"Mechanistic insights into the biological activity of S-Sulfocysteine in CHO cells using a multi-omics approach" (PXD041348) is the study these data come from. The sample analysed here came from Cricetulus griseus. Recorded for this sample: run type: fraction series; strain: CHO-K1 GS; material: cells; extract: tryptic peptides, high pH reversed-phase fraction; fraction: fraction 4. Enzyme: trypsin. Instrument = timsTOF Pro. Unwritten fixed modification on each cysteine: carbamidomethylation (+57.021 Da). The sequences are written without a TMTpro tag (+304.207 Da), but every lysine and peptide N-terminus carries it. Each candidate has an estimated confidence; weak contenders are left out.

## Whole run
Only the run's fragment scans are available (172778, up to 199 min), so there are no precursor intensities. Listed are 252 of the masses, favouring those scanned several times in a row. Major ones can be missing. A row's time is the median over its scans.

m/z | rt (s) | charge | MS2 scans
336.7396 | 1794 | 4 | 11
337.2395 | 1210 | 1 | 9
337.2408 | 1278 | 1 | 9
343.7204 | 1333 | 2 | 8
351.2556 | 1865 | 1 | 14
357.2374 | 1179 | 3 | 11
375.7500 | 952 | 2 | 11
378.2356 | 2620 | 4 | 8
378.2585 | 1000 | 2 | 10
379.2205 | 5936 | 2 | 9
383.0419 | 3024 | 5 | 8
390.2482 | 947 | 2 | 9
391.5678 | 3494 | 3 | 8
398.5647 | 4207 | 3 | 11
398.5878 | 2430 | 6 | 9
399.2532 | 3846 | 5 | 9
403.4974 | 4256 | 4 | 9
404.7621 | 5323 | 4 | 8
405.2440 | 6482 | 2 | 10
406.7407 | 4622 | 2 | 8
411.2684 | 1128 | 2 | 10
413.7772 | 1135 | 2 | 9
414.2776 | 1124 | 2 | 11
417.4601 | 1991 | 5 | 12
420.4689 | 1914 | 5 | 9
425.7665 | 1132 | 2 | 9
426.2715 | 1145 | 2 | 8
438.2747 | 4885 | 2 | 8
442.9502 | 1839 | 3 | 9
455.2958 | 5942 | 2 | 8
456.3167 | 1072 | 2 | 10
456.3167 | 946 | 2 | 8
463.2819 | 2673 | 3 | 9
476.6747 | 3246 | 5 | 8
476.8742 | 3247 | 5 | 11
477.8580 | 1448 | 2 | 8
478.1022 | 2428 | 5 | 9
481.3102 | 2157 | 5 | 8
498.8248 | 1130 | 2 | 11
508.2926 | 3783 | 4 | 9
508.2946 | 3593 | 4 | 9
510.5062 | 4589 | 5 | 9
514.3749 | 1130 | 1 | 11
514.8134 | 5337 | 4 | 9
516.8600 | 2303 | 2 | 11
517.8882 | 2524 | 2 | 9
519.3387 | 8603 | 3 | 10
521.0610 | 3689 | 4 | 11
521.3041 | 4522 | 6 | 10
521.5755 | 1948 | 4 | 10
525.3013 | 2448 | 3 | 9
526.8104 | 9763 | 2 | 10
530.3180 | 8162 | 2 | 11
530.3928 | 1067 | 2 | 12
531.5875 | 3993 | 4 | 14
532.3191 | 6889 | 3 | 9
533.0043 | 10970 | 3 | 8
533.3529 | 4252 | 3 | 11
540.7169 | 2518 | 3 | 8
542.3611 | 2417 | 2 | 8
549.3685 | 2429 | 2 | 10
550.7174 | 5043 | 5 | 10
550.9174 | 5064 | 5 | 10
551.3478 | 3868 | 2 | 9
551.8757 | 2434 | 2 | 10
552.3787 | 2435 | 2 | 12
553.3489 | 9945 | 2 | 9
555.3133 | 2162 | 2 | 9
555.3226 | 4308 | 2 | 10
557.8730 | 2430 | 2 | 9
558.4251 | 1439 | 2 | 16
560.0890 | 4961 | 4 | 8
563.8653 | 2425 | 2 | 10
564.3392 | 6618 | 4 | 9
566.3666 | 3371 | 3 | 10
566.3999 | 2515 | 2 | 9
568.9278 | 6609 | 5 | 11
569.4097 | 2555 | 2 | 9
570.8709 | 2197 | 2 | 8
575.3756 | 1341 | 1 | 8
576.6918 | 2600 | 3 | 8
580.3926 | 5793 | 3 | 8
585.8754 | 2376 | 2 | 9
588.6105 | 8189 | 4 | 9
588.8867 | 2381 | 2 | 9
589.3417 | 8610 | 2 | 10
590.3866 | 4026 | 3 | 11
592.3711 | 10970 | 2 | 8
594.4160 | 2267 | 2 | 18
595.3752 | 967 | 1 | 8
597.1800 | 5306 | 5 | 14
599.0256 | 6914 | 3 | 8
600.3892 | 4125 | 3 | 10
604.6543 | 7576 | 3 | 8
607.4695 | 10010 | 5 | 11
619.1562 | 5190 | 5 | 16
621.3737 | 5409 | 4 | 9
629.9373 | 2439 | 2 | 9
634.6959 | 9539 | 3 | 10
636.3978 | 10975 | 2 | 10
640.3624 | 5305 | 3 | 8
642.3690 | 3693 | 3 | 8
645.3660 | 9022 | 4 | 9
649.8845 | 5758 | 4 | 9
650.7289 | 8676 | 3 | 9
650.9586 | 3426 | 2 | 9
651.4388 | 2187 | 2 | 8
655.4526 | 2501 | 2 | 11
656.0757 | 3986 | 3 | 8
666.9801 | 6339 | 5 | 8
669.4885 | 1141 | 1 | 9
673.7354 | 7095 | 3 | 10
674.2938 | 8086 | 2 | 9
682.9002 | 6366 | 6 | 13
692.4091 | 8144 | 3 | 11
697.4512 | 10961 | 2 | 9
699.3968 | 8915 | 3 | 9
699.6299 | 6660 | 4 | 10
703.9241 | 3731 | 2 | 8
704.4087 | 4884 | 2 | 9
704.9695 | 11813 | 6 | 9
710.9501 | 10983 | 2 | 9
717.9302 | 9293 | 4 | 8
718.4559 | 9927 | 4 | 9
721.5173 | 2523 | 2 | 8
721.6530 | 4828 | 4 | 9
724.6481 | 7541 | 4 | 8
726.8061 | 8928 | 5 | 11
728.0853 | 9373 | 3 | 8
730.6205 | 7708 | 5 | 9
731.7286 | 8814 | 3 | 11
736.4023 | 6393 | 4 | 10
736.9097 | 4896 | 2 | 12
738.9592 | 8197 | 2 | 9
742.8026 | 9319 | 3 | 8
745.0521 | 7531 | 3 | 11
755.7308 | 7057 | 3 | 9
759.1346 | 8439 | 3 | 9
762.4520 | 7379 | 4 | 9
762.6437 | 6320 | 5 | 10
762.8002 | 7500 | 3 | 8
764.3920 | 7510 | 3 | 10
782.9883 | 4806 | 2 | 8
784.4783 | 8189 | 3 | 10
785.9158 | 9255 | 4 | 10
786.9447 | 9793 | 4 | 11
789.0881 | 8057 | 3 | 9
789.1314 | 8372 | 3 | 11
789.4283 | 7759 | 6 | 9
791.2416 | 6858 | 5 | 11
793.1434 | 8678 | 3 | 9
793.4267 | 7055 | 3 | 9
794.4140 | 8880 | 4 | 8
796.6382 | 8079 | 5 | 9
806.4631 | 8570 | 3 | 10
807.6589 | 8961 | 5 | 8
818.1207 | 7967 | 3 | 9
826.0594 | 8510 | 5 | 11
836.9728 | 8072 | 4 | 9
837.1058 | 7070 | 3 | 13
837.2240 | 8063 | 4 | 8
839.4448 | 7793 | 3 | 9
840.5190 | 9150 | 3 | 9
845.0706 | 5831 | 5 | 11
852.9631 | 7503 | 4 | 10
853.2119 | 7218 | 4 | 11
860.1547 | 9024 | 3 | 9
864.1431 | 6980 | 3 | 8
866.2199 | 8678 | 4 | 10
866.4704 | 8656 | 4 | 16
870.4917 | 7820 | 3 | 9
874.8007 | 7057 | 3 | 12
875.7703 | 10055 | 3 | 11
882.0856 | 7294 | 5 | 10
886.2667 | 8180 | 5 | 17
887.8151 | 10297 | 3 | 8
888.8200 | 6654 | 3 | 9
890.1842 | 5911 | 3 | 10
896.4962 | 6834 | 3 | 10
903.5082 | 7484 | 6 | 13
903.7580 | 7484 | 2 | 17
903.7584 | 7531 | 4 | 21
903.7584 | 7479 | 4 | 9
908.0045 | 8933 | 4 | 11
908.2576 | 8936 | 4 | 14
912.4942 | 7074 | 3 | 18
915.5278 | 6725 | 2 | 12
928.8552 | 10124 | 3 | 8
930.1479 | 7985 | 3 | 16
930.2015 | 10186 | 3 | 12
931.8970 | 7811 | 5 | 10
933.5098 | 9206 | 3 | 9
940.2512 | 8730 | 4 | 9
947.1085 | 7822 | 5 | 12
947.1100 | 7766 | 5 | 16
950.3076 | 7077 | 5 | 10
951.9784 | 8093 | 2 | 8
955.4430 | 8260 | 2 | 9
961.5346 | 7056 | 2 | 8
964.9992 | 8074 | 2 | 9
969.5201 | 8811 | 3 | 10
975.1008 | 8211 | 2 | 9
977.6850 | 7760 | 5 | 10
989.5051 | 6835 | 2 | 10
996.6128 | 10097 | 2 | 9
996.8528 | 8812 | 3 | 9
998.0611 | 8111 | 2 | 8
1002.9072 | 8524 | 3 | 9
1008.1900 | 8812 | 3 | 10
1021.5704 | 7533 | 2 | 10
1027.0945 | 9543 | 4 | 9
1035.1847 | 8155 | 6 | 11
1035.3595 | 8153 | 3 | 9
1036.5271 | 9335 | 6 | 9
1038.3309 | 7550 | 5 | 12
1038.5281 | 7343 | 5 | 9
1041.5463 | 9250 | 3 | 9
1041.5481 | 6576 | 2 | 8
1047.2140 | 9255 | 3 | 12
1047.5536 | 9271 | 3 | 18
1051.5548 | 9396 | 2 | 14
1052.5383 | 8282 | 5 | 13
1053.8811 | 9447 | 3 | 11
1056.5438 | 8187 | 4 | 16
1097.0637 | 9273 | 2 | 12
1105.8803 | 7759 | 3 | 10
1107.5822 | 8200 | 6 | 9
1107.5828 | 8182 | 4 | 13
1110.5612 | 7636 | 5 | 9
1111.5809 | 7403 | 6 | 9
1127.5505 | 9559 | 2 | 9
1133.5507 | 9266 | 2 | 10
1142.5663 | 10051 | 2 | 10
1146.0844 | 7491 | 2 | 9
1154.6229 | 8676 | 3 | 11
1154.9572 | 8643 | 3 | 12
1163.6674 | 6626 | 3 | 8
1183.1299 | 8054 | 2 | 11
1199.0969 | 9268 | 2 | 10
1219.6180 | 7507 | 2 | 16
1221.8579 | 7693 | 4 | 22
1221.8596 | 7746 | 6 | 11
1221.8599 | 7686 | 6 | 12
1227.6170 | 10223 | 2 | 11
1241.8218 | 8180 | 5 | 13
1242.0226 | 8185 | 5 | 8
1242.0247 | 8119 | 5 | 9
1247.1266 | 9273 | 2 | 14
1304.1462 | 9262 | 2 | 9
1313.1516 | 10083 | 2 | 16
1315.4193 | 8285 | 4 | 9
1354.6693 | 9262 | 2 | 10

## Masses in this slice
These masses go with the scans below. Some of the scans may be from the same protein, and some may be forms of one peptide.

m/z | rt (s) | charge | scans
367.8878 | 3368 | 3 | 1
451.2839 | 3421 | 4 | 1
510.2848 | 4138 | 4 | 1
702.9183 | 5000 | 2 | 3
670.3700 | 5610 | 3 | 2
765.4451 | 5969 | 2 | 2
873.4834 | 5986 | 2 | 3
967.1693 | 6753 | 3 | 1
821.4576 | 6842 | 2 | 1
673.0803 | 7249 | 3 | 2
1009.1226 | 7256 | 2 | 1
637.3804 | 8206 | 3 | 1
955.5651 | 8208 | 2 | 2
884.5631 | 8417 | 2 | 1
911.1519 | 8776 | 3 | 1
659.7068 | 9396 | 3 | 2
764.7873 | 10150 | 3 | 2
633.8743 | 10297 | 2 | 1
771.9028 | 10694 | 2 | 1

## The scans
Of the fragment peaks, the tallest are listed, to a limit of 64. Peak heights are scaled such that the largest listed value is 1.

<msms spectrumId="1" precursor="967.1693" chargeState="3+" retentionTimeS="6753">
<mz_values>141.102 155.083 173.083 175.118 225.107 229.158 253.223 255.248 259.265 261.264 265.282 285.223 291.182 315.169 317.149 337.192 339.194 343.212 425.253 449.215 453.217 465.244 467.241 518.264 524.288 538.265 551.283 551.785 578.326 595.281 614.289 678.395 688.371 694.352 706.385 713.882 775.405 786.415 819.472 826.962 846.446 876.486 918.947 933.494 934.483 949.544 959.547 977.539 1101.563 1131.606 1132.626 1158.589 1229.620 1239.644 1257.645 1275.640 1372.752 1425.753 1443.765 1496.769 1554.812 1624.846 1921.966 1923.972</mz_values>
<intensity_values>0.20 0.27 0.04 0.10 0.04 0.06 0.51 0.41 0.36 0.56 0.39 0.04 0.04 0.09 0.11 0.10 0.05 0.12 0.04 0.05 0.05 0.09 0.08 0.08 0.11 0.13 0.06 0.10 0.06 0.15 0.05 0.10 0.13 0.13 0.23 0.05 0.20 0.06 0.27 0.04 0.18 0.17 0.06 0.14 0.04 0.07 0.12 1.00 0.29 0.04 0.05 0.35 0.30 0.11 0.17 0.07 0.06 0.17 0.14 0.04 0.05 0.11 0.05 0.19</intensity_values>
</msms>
Matched peaks: y1 +R 175.118, y6 518.264, y8 +GL 688.371, y9 +S 775.405, y10 +A 846.446, y11²⁺ +S 467.241, y13 +PA 1101.563, y13²⁺ 551.283, y14 +G 1158.589, y15 +A 1229.620, y20 1624.846, b1 +C 465.244, b2 +L 578.326, b3 +Q 706.385, b4 +L 819.472, b5 +G 876.486, b6 +T 977.539, b8 +PG 1131.606, b12 1443.765, b6-H2O 959.547, b10-H2O 1257.645, b12-H2O 1425.753, b13-H2O 1496.769, b14-NH3 1554.812, a3 678.395, a6 949.544, int PG 155.083
Suggested sequence: CLQLGTPGSGPAAGVAGPASASGLSAGAGR
Confidence in the match: 99%
Protein: RIKEN cDNA 2510039O18 gene (Kiaa2013, A0A8C2MN60)

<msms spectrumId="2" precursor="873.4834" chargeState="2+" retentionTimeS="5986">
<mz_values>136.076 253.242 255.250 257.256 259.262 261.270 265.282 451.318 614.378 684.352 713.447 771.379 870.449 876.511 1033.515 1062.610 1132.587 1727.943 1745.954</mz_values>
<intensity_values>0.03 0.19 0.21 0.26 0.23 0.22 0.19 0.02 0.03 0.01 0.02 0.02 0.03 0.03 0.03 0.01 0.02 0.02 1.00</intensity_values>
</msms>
Matched peaks: y1 +K 451.318, y2 +Y 614.378, y3 +V 713.447, y4 +Y 876.511, y6 +SV 1062.610, b3 +ESY 684.352, b4 +S 771.379, b5 +V 870.449, b6 +Y 1033.515, b7 +V 1132.587, p 1745.954, imm. Y 136.076
Suggested sequence: ESYSVYVYK
Confidence in the match: 90%
Protein: Histone H2B (I79_008696, G3HDT0)

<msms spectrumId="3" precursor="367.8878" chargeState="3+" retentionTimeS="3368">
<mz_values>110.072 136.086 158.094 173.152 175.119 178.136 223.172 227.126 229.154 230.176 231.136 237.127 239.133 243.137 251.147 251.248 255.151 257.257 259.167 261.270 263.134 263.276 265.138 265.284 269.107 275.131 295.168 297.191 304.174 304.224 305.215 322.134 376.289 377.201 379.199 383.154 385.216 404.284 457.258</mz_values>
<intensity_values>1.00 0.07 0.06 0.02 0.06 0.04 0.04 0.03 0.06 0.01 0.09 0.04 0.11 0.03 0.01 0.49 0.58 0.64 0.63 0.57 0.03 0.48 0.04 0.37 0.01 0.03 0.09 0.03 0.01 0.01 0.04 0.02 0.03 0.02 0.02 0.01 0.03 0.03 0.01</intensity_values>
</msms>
Matched peaks: y1 +R 175.119, y3 +MA 377.201, b1 +V 404.284, y1-NH3 158.094, a1 376.289, imm. H 110.072, tag ion 305.215
Suggested sequence: VALHMAR
Confidence in the match: 80%
Protein: Lymphokine-activated killer T-cell-originated protein kinase (Pbk, G3HNI7), if the peptide is right

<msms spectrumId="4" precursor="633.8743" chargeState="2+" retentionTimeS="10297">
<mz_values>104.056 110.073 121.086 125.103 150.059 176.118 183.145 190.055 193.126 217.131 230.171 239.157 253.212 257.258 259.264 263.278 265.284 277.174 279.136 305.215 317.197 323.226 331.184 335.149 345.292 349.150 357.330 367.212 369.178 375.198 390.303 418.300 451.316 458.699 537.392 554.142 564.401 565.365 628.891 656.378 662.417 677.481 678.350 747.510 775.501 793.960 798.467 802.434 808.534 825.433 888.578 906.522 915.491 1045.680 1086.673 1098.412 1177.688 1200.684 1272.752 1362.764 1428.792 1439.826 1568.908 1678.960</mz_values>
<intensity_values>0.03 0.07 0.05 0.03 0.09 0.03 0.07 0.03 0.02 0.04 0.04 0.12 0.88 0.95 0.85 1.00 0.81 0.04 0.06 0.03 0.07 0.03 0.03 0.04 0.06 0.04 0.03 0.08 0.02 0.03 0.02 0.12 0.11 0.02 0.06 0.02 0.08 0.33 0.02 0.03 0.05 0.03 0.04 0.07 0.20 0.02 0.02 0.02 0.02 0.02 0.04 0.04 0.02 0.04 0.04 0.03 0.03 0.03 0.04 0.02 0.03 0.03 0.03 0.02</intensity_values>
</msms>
Matched peaks: y1 +M 150.059, b1 +L 418.300, b2 +F 565.365, b3 +P 662.417, b4 +L 775.501, b5 +I 888.578, a1 390.303, a4 747.510, tag ion 305.215
Suggested sequence: LFPLIQTM
Confidence in the match: 75%
Protein: Polyadenylate-binding protein (Pabpc4, A0A8C2MFB6), if the peptide is right

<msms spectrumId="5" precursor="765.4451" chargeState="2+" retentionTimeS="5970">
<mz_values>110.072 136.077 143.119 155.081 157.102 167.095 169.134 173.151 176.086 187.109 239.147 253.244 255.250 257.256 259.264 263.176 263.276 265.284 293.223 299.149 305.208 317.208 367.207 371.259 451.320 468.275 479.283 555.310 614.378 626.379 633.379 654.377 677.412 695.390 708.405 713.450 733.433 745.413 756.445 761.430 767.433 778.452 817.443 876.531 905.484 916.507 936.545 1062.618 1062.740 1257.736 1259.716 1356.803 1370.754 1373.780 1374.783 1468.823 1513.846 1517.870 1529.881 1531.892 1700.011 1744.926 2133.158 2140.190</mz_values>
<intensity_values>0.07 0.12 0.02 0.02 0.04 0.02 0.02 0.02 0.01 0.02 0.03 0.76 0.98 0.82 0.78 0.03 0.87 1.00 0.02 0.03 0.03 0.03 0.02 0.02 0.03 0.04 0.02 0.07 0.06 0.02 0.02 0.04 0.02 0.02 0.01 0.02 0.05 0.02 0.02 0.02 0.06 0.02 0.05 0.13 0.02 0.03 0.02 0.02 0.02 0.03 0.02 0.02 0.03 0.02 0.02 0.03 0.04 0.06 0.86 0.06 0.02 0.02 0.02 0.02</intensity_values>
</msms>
Relative to scan 2, this peptide measures about 216.08 Da lighter. The peaks in common include scan 2's y1, y2, y3 and y6. Moved by the same mass: that scan's b3 to 468.275 (b1 here), b4 to 555.310 (b2 here), b5 to 654.377 (b3 here), b6 to 817.443 (b4 here), b7 to 916.507 (b5 here).
Matched peaks: y1 +K 451.320, y2 +Y 614.378, y3 +V 713.450, y6 +SVY 1062.618, b1 +Y 468.275, b2 +S 555.310, b3 +V 654.377, b4 +Y 817.443, b5 +V 916.507, a3 626.379, p-H2O²⁺ 756.445, p 1529.881, imm. Y 136.077
Suggested sequence: YSVYVYK
Confidence in the match: 70%
Protein: Histone H2B (I79_008696, G3HDT0), if the peptide is right

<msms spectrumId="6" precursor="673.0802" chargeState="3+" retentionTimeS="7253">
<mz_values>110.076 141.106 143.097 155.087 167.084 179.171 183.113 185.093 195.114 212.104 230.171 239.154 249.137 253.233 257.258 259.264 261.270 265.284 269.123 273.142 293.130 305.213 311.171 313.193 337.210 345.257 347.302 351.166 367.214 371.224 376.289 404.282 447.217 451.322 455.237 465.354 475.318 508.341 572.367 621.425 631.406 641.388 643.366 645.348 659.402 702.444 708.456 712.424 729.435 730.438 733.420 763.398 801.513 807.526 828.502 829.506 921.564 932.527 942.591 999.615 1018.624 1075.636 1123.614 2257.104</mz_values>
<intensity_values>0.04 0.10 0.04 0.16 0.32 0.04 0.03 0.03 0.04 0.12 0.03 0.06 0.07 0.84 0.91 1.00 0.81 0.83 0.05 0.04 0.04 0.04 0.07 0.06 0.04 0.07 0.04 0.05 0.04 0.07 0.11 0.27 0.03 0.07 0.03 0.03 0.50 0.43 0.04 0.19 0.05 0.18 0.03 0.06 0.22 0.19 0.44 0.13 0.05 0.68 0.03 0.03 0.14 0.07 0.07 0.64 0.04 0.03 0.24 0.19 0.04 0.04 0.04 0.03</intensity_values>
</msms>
Matched peaks: y1 +K 451.322, y2 +G 508.341, y3 +I 621.425, y4 +S 708.456, y5 +V 807.526, y6 +N 921.564, y7 +P 1018.624, y8 +G 1075.636, b1 +V 404.282, b2 +A 475.318, b3 +P 572.367, b4 +S 659.402, b5 +A 730.438, b6 +V 829.506, b7 +L 942.591, b8 +G 999.615, b4-H2O 641.388, b5-H2O 712.424, a1 376.289, a4 631.406, a5 702.444, a6 801.513, int GPN 269.123, int PNV 311.171, tag ion 305.213
Suggested sequence: VAPSAVLGPNVSIGK
Confidence in the match: 99%
Protein: Mannose-1-phosphate guanylyltransferase regulatory subunit alpha (Gmppa, G3I624)

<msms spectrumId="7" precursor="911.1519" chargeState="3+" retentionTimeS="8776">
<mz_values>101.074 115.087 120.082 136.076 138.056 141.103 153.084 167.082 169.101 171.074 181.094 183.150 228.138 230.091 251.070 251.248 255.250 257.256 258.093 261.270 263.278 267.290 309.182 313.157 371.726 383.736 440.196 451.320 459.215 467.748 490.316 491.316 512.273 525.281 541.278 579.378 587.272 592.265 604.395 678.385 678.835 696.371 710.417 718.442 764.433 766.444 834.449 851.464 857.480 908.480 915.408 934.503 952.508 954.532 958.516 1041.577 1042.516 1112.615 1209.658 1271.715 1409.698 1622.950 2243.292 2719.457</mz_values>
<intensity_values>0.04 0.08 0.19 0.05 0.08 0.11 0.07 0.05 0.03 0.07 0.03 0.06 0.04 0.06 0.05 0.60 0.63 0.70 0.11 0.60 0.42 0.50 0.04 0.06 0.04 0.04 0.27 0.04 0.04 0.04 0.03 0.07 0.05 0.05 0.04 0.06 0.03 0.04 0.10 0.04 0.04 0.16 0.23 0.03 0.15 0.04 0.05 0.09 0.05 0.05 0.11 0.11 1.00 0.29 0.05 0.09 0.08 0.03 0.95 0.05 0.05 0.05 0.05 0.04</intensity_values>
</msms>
Matched peaks: y1 +K 451.320, y2 +Q 579.378, y3 +M 710.417, y4 +F 857.480, y5 +P 954.532, y6 +S 1041.577, y7 +A 1112.615, y8 +P 1209.658, b2 +SV 491.316, b3 +L 604.395, b4 +C 764.433, b5 +S 851.464, b6 +T 952.508, b10 1409.698, b6-H2O 934.503, imm. F 120.082
Suggested sequence: SVLCSTPCVTIPASPFMQK
Confidence in the match: 99%
Protein: Lymphokine-activated killer T-cell-originated protein kinase (Pbk, G3HNI7)

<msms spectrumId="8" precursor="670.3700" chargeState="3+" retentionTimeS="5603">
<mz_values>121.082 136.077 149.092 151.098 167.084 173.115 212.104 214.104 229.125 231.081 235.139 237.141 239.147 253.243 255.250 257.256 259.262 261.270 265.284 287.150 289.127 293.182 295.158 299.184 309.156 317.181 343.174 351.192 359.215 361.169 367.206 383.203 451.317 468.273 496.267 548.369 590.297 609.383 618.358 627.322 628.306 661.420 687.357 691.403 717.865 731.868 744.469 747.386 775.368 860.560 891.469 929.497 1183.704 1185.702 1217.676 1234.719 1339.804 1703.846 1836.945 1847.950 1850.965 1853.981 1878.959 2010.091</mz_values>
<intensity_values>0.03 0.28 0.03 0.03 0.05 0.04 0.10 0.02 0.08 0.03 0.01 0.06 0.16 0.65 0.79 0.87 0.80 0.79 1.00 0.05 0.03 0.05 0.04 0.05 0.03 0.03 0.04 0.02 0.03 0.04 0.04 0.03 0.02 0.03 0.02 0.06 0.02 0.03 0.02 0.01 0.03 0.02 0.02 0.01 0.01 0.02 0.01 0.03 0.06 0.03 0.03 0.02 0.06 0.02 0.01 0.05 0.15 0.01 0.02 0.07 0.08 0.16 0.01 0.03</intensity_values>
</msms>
Matched peaks: y1 +K 451.317, y2 +P 548.369, y5 +VGR 860.560, y8 +PNY 1234.719, y9²⁺ +F 691.403, b1 +Y 468.273, b2 +C 628.306, b3 +F 775.368, y4-NH3 744.469, y8-NH3 1217.676, a3 747.386, imm. Y 136.077
Suggested sequence: YCFPNYVGRPK
Confidence in the match: 90%
Protein: ARP1 actin-related protein 1A, centractin alpha (Actr1a, G3HXW9)

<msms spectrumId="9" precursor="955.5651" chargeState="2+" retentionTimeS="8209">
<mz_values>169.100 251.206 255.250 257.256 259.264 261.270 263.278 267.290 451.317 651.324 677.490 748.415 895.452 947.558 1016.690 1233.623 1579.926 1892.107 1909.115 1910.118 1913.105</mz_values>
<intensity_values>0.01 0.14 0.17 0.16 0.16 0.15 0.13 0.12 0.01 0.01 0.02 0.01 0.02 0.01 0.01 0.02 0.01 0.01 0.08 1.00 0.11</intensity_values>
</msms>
Matched peaks: y1 +K 451.317, y3 +IL 677.490, b4 651.324, b6 +PF 895.452, b10 1233.623, p 1910.118
Suggested sequence: DSGSPFPAAVILK
Confidence in the match: 90%
Protein: Lymphokine-activated killer T-cell-originated protein kinase (Pbk, G3HNI7)

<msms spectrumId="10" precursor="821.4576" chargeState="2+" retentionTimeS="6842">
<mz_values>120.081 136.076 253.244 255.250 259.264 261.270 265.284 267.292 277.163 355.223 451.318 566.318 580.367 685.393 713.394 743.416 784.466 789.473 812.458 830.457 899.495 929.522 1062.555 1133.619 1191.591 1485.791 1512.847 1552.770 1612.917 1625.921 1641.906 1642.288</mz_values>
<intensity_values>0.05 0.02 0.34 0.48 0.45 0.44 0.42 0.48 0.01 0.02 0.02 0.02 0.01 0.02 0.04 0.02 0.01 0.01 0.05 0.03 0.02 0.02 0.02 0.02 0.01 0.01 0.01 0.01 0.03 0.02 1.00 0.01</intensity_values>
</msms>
Matched peaks: y1 +K 451.318, y2 +E 580.367, y3 +Y 743.416, y4 +S 830.457, y5 +V 929.522, y7 +GF 1133.619, b3 +GFG 566.318, b4 +F 713.394, b5 +V 812.458, b6 +S 899.495, b7 +Y 1062.555, b8 +E 1191.591, a4 685.393, a5 784.466, p 1641.906, imm. F 120.081, imm. Y 136.076
Suggested sequence: GFGFVSYEK
Confidence in the match: 90%
Protein: Polyadenylate-binding protein (Pabpc4, A0A8C2MFB6)

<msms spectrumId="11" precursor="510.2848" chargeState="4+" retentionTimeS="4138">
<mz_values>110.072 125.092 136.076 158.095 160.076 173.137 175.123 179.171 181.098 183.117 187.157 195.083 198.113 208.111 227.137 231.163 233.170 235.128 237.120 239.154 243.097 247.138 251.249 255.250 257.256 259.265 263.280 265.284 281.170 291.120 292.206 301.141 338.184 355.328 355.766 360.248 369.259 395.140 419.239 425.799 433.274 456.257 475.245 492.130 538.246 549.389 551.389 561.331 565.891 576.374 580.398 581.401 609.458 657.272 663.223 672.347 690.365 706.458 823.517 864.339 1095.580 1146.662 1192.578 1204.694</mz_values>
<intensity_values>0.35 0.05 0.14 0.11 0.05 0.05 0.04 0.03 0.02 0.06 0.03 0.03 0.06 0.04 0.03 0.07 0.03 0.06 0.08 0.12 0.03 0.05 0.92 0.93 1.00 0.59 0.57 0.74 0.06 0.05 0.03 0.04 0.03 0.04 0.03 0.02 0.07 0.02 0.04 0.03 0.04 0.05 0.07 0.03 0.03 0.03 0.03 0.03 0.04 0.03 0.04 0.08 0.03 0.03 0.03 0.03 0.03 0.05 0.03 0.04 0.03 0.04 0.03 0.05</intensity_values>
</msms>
Matched peaks: y2 +YR 338.184, y3 +H 475.245, y6 +CND 864.339, b1²⁺ +K 369.259, b2²⁺ +I 425.799, y1-NH3 158.095, imm. H 110.072, imm. Y 136.076
Suggested sequence: KINPLCNDHYR
Confidence in the match: 90%
Protein: Lymphokine-activated killer T-cell-originated protein kinase (Pbk, G3HNI7)

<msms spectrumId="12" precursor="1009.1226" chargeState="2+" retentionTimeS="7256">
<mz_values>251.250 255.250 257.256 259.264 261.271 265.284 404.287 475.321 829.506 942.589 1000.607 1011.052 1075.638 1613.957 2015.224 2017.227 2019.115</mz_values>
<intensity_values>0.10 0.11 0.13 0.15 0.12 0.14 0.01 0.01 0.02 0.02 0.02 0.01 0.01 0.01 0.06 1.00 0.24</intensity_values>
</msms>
Same neutral mass as scan 6, at another charge and at about the same time. Recurring here: that scan's b1, b2, b6, b7 and y8.
Matched peaks: y8 1075.638, y14 1613.957, b1 +V 404.287, b2 +A 475.321, b6 829.506, b7 +L 942.589, p-NH3²⁺ 1000.607, p 2017.227
Suggested sequence: VAPSAVLGPNVSIGK
Confidence in the match: 90%
Protein: Mannose-1-phosphate guanylyltransferase regulatory subunit alpha (Gmppa, G3I624)

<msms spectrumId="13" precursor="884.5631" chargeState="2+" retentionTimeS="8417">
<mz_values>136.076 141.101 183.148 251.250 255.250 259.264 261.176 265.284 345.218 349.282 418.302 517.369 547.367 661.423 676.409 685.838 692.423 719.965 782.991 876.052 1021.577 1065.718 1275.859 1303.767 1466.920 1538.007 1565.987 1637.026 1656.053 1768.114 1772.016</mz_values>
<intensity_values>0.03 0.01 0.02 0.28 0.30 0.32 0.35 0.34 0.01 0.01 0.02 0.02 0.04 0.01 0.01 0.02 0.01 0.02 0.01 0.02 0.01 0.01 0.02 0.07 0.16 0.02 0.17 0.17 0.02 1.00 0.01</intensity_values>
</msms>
Matched peaks: b1 +I 418.302, b2 +V 517.369, b4 +GS 661.423, b5²⁺ +K 547.367, b8 +PLY 1466.920, b9 +V 1565.987, b10 +A 1637.026, a9 1538.007, p-NH3²⁺ 876.052, imm. Y 136.076
Suggested sequence: IVGSKPLYVAL
Confidence in the match: 99%
Protein: Polyadenylate-binding protein (Pabpc4, A0A8C2MFB6)

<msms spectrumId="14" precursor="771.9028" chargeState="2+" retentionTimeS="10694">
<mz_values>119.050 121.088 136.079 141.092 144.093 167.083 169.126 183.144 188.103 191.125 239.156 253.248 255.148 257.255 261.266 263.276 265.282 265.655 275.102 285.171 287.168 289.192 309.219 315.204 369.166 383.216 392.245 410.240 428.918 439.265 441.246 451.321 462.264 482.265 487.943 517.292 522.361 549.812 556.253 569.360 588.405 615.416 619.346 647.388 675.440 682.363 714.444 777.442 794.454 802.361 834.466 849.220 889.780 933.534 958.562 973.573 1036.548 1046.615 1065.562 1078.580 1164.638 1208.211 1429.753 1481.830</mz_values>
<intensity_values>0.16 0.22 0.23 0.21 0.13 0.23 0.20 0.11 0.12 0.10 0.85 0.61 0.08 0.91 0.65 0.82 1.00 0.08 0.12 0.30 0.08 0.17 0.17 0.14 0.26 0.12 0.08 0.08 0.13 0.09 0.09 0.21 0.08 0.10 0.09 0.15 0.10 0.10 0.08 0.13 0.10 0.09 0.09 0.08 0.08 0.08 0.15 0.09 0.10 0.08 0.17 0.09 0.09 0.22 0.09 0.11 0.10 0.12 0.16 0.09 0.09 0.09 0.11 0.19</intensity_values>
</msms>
Matched peaks: nothing assigned
Suggested sequence: unassigned

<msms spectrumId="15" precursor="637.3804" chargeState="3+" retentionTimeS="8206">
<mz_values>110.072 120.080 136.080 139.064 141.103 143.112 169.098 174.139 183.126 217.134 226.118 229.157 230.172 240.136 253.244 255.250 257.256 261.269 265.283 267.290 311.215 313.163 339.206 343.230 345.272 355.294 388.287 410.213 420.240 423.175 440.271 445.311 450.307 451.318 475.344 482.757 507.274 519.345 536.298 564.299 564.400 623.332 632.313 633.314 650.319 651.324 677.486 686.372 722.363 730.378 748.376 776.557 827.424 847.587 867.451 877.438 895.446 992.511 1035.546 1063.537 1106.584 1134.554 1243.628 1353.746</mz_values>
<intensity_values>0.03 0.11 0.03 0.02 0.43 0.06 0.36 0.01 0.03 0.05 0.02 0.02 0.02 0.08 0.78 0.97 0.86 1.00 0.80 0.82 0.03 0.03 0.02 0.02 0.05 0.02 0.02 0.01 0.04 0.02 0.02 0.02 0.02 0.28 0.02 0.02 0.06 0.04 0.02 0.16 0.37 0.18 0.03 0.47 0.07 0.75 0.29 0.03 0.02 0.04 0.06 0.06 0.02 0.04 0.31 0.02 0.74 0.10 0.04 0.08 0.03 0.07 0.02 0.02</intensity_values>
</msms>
Same neutral mass as scan 9, at another charge and at about the same time. Recurring here: scan 9's b4, b6, y1 and y3.
Matched peaks: y1 +K 451.318, y2 +L 564.400, y3 +I 677.486, y4 +V 776.557, y5 +A 847.587, b1 +D 420.240, b2 +S 507.274, b3 +G 564.299, b4 +S 651.324, b5 +P 748.376, b6 +F 895.446, b7 +P 992.511, b8 +A 1063.537, b9 +A 1134.554, b4-H2O 633.314, b5-H2O 730.378, b6-H2O 877.438, a3 536.298, a4 623.332, a6 867.451, a8 1035.546, a9 1106.584, imm. F 120.080
Suggested sequence: DSGSPFPAAVILK
Confidence in the match: 99%
Protein: Lymphokine-activated killer T-cell-originated protein kinase (Pbk, G3HNI7)

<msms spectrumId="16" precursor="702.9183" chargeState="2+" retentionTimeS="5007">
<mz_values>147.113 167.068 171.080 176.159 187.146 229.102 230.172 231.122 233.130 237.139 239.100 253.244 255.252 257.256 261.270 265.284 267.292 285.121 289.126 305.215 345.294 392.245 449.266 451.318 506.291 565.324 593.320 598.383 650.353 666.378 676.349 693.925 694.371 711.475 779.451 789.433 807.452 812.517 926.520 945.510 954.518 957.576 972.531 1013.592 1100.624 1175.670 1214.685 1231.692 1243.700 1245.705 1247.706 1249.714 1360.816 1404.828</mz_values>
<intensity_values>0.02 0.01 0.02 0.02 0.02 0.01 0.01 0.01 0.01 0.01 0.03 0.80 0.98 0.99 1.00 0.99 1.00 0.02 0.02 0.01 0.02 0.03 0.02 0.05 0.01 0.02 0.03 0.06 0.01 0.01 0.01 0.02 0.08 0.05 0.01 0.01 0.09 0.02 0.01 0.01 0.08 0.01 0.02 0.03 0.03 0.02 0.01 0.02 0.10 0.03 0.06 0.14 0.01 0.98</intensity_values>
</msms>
Matched peaks: y1 +K 451.318, y2 +F 598.383, y3 +L 711.475, y4 +T 812.517, y7 +GGS 1013.592, b1 +S 392.245, b2 +G 449.266, b3 +G 506.291, b4 +S 593.320, b5 +T 694.371, b6 +L 807.452, b7 +F 954.518, b6-H2O 789.433, a4 565.324, a6 779.451, a7 926.520, p 1404.828, tag ion 305.215
Suggested sequence: SGGSTLFK
Confidence in the match: 90%
Protein: ARP1 actin-related protein 1A, centractin alpha (Actr1a, G3HXW9)

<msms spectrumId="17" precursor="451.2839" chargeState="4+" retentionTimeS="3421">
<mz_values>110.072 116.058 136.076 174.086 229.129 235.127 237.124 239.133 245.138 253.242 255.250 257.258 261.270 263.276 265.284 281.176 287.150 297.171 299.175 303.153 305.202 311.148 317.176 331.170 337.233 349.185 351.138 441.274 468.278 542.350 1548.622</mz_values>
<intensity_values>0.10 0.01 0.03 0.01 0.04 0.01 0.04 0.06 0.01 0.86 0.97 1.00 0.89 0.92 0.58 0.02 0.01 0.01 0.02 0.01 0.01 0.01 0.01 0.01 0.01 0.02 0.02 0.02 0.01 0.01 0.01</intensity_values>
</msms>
Matched peaks: nothing assigned
Suggested sequence: unassigned

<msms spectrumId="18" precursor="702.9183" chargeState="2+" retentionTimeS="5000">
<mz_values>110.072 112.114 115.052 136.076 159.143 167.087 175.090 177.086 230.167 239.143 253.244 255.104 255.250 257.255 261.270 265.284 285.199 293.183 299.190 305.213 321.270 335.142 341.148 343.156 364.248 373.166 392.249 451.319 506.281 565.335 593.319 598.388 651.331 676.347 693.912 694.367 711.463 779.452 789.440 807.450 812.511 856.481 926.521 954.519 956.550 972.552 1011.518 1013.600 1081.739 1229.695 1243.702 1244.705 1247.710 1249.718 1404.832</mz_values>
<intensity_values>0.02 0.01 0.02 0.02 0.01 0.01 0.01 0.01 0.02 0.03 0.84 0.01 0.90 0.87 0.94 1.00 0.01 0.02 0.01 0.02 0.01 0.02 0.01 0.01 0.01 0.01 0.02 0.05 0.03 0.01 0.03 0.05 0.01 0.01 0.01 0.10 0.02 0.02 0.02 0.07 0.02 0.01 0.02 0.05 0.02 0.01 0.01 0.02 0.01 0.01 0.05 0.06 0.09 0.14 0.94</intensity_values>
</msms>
Same precursor as scan 16 and at about the same time. Shared peaks include that scan's b5, b6, b7, y1, y2, y3, y4 and y7.
Matched peaks: y1 +K 451.319, y2 +F 598.388, y3 +L 711.463, y4 +T 812.511, y7 +GGS 1013.600, b1 +S 392.249, b3 +GG 506.281, b4 +S 593.319, b5 +T 694.367, b6 +L 807.450, b7 +F 954.519, b5-H2O 676.347, b6-H2O 789.440, a1 364.248, a6 779.452, a7 926.521, p-H2O²⁺ 693.912, p 1404.832, tag ion 305.213
Suggested sequence: SGGSTLFK
Confidence in the match: 90%
Protein: ARP1 actin-related protein 1A, centractin alpha (Actr1a, G3HXW9)

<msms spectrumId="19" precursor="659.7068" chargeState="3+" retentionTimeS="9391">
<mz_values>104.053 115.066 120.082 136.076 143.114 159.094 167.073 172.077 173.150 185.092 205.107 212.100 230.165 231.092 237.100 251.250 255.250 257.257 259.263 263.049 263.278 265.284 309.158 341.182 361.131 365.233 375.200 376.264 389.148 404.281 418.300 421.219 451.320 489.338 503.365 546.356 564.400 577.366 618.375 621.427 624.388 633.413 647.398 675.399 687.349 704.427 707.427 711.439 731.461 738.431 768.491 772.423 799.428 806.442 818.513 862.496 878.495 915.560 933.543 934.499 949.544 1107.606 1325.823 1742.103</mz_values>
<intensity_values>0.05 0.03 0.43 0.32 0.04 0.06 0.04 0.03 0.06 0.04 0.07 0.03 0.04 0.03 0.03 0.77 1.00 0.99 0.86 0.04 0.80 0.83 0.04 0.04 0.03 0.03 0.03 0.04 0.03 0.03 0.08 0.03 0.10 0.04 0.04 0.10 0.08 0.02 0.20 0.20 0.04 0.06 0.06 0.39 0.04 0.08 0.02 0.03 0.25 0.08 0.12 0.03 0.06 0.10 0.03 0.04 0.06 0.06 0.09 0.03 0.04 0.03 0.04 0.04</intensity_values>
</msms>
Matched peaks: y1 +K 451.320, y2 +L 564.400, y3 +G 621.427, y4 +F 768.491, y5 +F 915.560, b1 +I 418.300, b2 +Q 546.356, b3 +E 675.399, b4 +M 806.442, b5 +Q 934.499, a3 647.398, imm. M 104.053, imm. F 120.082
Suggested sequence: IQEMQQFFGLK
Confidence in the match: 99%
Protein: Macrophage metalloelastase (Mmp12, G3GUV3)

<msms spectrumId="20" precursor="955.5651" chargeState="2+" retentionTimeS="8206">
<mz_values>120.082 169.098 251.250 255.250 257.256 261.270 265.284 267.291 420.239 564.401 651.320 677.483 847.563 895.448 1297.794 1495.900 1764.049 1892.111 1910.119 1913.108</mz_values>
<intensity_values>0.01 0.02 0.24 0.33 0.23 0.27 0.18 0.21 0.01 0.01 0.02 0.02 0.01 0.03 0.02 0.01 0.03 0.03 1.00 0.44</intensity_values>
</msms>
The same precursor as scan 9 and at about the same time. Recurring here: scan 9's b4, b6 and y3.
Matched peaks: y2 +LK 564.401, y3 +I 677.483, b1 +D 420.239, b4 +SGS 651.320, b6 +PF 895.448, p 1910.119, imm. F 120.082
Suggested sequence: DSGSPFPAAVILK
Confidence in the match: 90%
Protein: Lymphokine-activated killer T-cell-originated protein kinase (Pbk, G3HNI7)

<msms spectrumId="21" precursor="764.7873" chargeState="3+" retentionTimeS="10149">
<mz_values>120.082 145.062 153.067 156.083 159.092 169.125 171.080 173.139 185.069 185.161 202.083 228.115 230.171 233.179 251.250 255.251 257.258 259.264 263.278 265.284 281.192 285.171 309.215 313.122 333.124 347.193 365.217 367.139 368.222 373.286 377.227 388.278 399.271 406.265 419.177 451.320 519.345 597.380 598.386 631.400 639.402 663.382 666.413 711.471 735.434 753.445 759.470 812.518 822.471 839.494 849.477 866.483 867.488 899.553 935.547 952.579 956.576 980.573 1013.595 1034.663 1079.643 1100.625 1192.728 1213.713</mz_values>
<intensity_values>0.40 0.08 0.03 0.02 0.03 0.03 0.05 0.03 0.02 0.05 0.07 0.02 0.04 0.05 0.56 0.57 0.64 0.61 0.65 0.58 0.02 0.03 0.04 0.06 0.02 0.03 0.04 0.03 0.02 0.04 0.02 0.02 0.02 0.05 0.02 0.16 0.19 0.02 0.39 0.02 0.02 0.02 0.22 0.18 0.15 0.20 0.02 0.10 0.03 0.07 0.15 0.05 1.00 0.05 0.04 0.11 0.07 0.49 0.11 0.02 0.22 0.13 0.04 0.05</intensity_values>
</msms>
Relative to scan 16, this peptide measures about 887.52 Da heavier. Recurring here: that scan's y1, y2, y3, y4 and y7.
Matched peaks: y1 +K 451.320, y2 +F 598.386, y3 +L 711.471, y4 +T 812.518, y5 +S 899.553, y6 +G 956.576, y7 +G 1013.595, y8 +S 1100.625, y9 +L 1213.713, b1 +T 406.265, b2 +L 519.345, b3 +F 666.413, b4 +S 753.445, b5 +N 867.488, b6 +I 980.573, b7 +V 1079.643, b8 +L 1192.728, b4-H2O 735.434, b5-H2O 849.477, a5 839.494, a6 952.579, int SG 145.062, int SN 202.083, imm. F 120.082
Suggested sequence: TLFSNIVLSGGSTLFK
Confidence in the match: 99%
Protein: ARP1 actin-related protein 1A, centractin alpha (Actr1a, G3HXW9)

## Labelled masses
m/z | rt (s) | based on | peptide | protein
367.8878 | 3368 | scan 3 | VALHMAR (uncertain) | Pbk, if the peptide is right
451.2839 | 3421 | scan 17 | not assigned | -
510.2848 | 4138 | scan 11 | KINPLCNDHYR | Pbk
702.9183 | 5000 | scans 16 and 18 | SGGSTLFK | Actr1a
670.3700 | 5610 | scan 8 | YCFPNYVGRPK | Actr1a
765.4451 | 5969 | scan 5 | YSVYVYK (uncertain) | Histone H2B (G3HDT0), if the peptide is right
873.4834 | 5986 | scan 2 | ESYSVYVYK | Histone H2B (G3HDT0)
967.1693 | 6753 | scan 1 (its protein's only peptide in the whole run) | CLQLGTPGSGPAAGVAGPASASGLSAGAGR | RIKEN cDNA 2510039O18 gene (A0A8C2MN60) (rests on one peptide)
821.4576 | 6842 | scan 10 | GFGFVSYEK | Pabpc4
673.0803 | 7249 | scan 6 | VAPSAVLGPNVSIGK | Gmppa
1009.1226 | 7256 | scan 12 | VAPSAVLGPNVSIGK | Gmppa
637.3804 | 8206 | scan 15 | DSGSPFPAAVILK | Pbk
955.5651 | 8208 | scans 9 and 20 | DSGSPFPAAVILK | Pbk
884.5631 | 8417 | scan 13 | IVGSKPLYVAL | Pabpc4
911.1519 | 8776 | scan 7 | SVLCSTPCVTIPASPFMQK | Pbk
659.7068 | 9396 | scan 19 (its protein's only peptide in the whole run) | IQEMQQFFGLK | Mmp12 (rests on one peptide)
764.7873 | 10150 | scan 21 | TLFSNIVLSGGSTLFK | Actr1a
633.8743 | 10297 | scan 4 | LFPLIQTM (uncertain) | Pabpc4, if the peptide is right
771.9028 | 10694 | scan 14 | not assigned | -

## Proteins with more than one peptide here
- Scans 7, 9, 11, 15 and 20: 3 peptides of Lymphokine-activated killer T-cell-originated protein kinase (Pbk, G3HNI7). These scans cover residues 19-37, 65-75 and 133-145 of its 323 residues. Scan 3 may belong here too.
- Scans 8, 16, 18 and 21: 3 peptides of ARP1 actin-related protein 1A, centractin alpha (Actr1a, G3HXW9). These scans cover residues 33-43 and 293-308 of its 376 residues.
- Scans 10 and 13: 2 peptides of Polyadenylate-binding protein (Pabpc4, A0A8C2MFB6). These scans cover residues 232-240 and 357-367 of its 663 residues. Scan 4 may belong here too.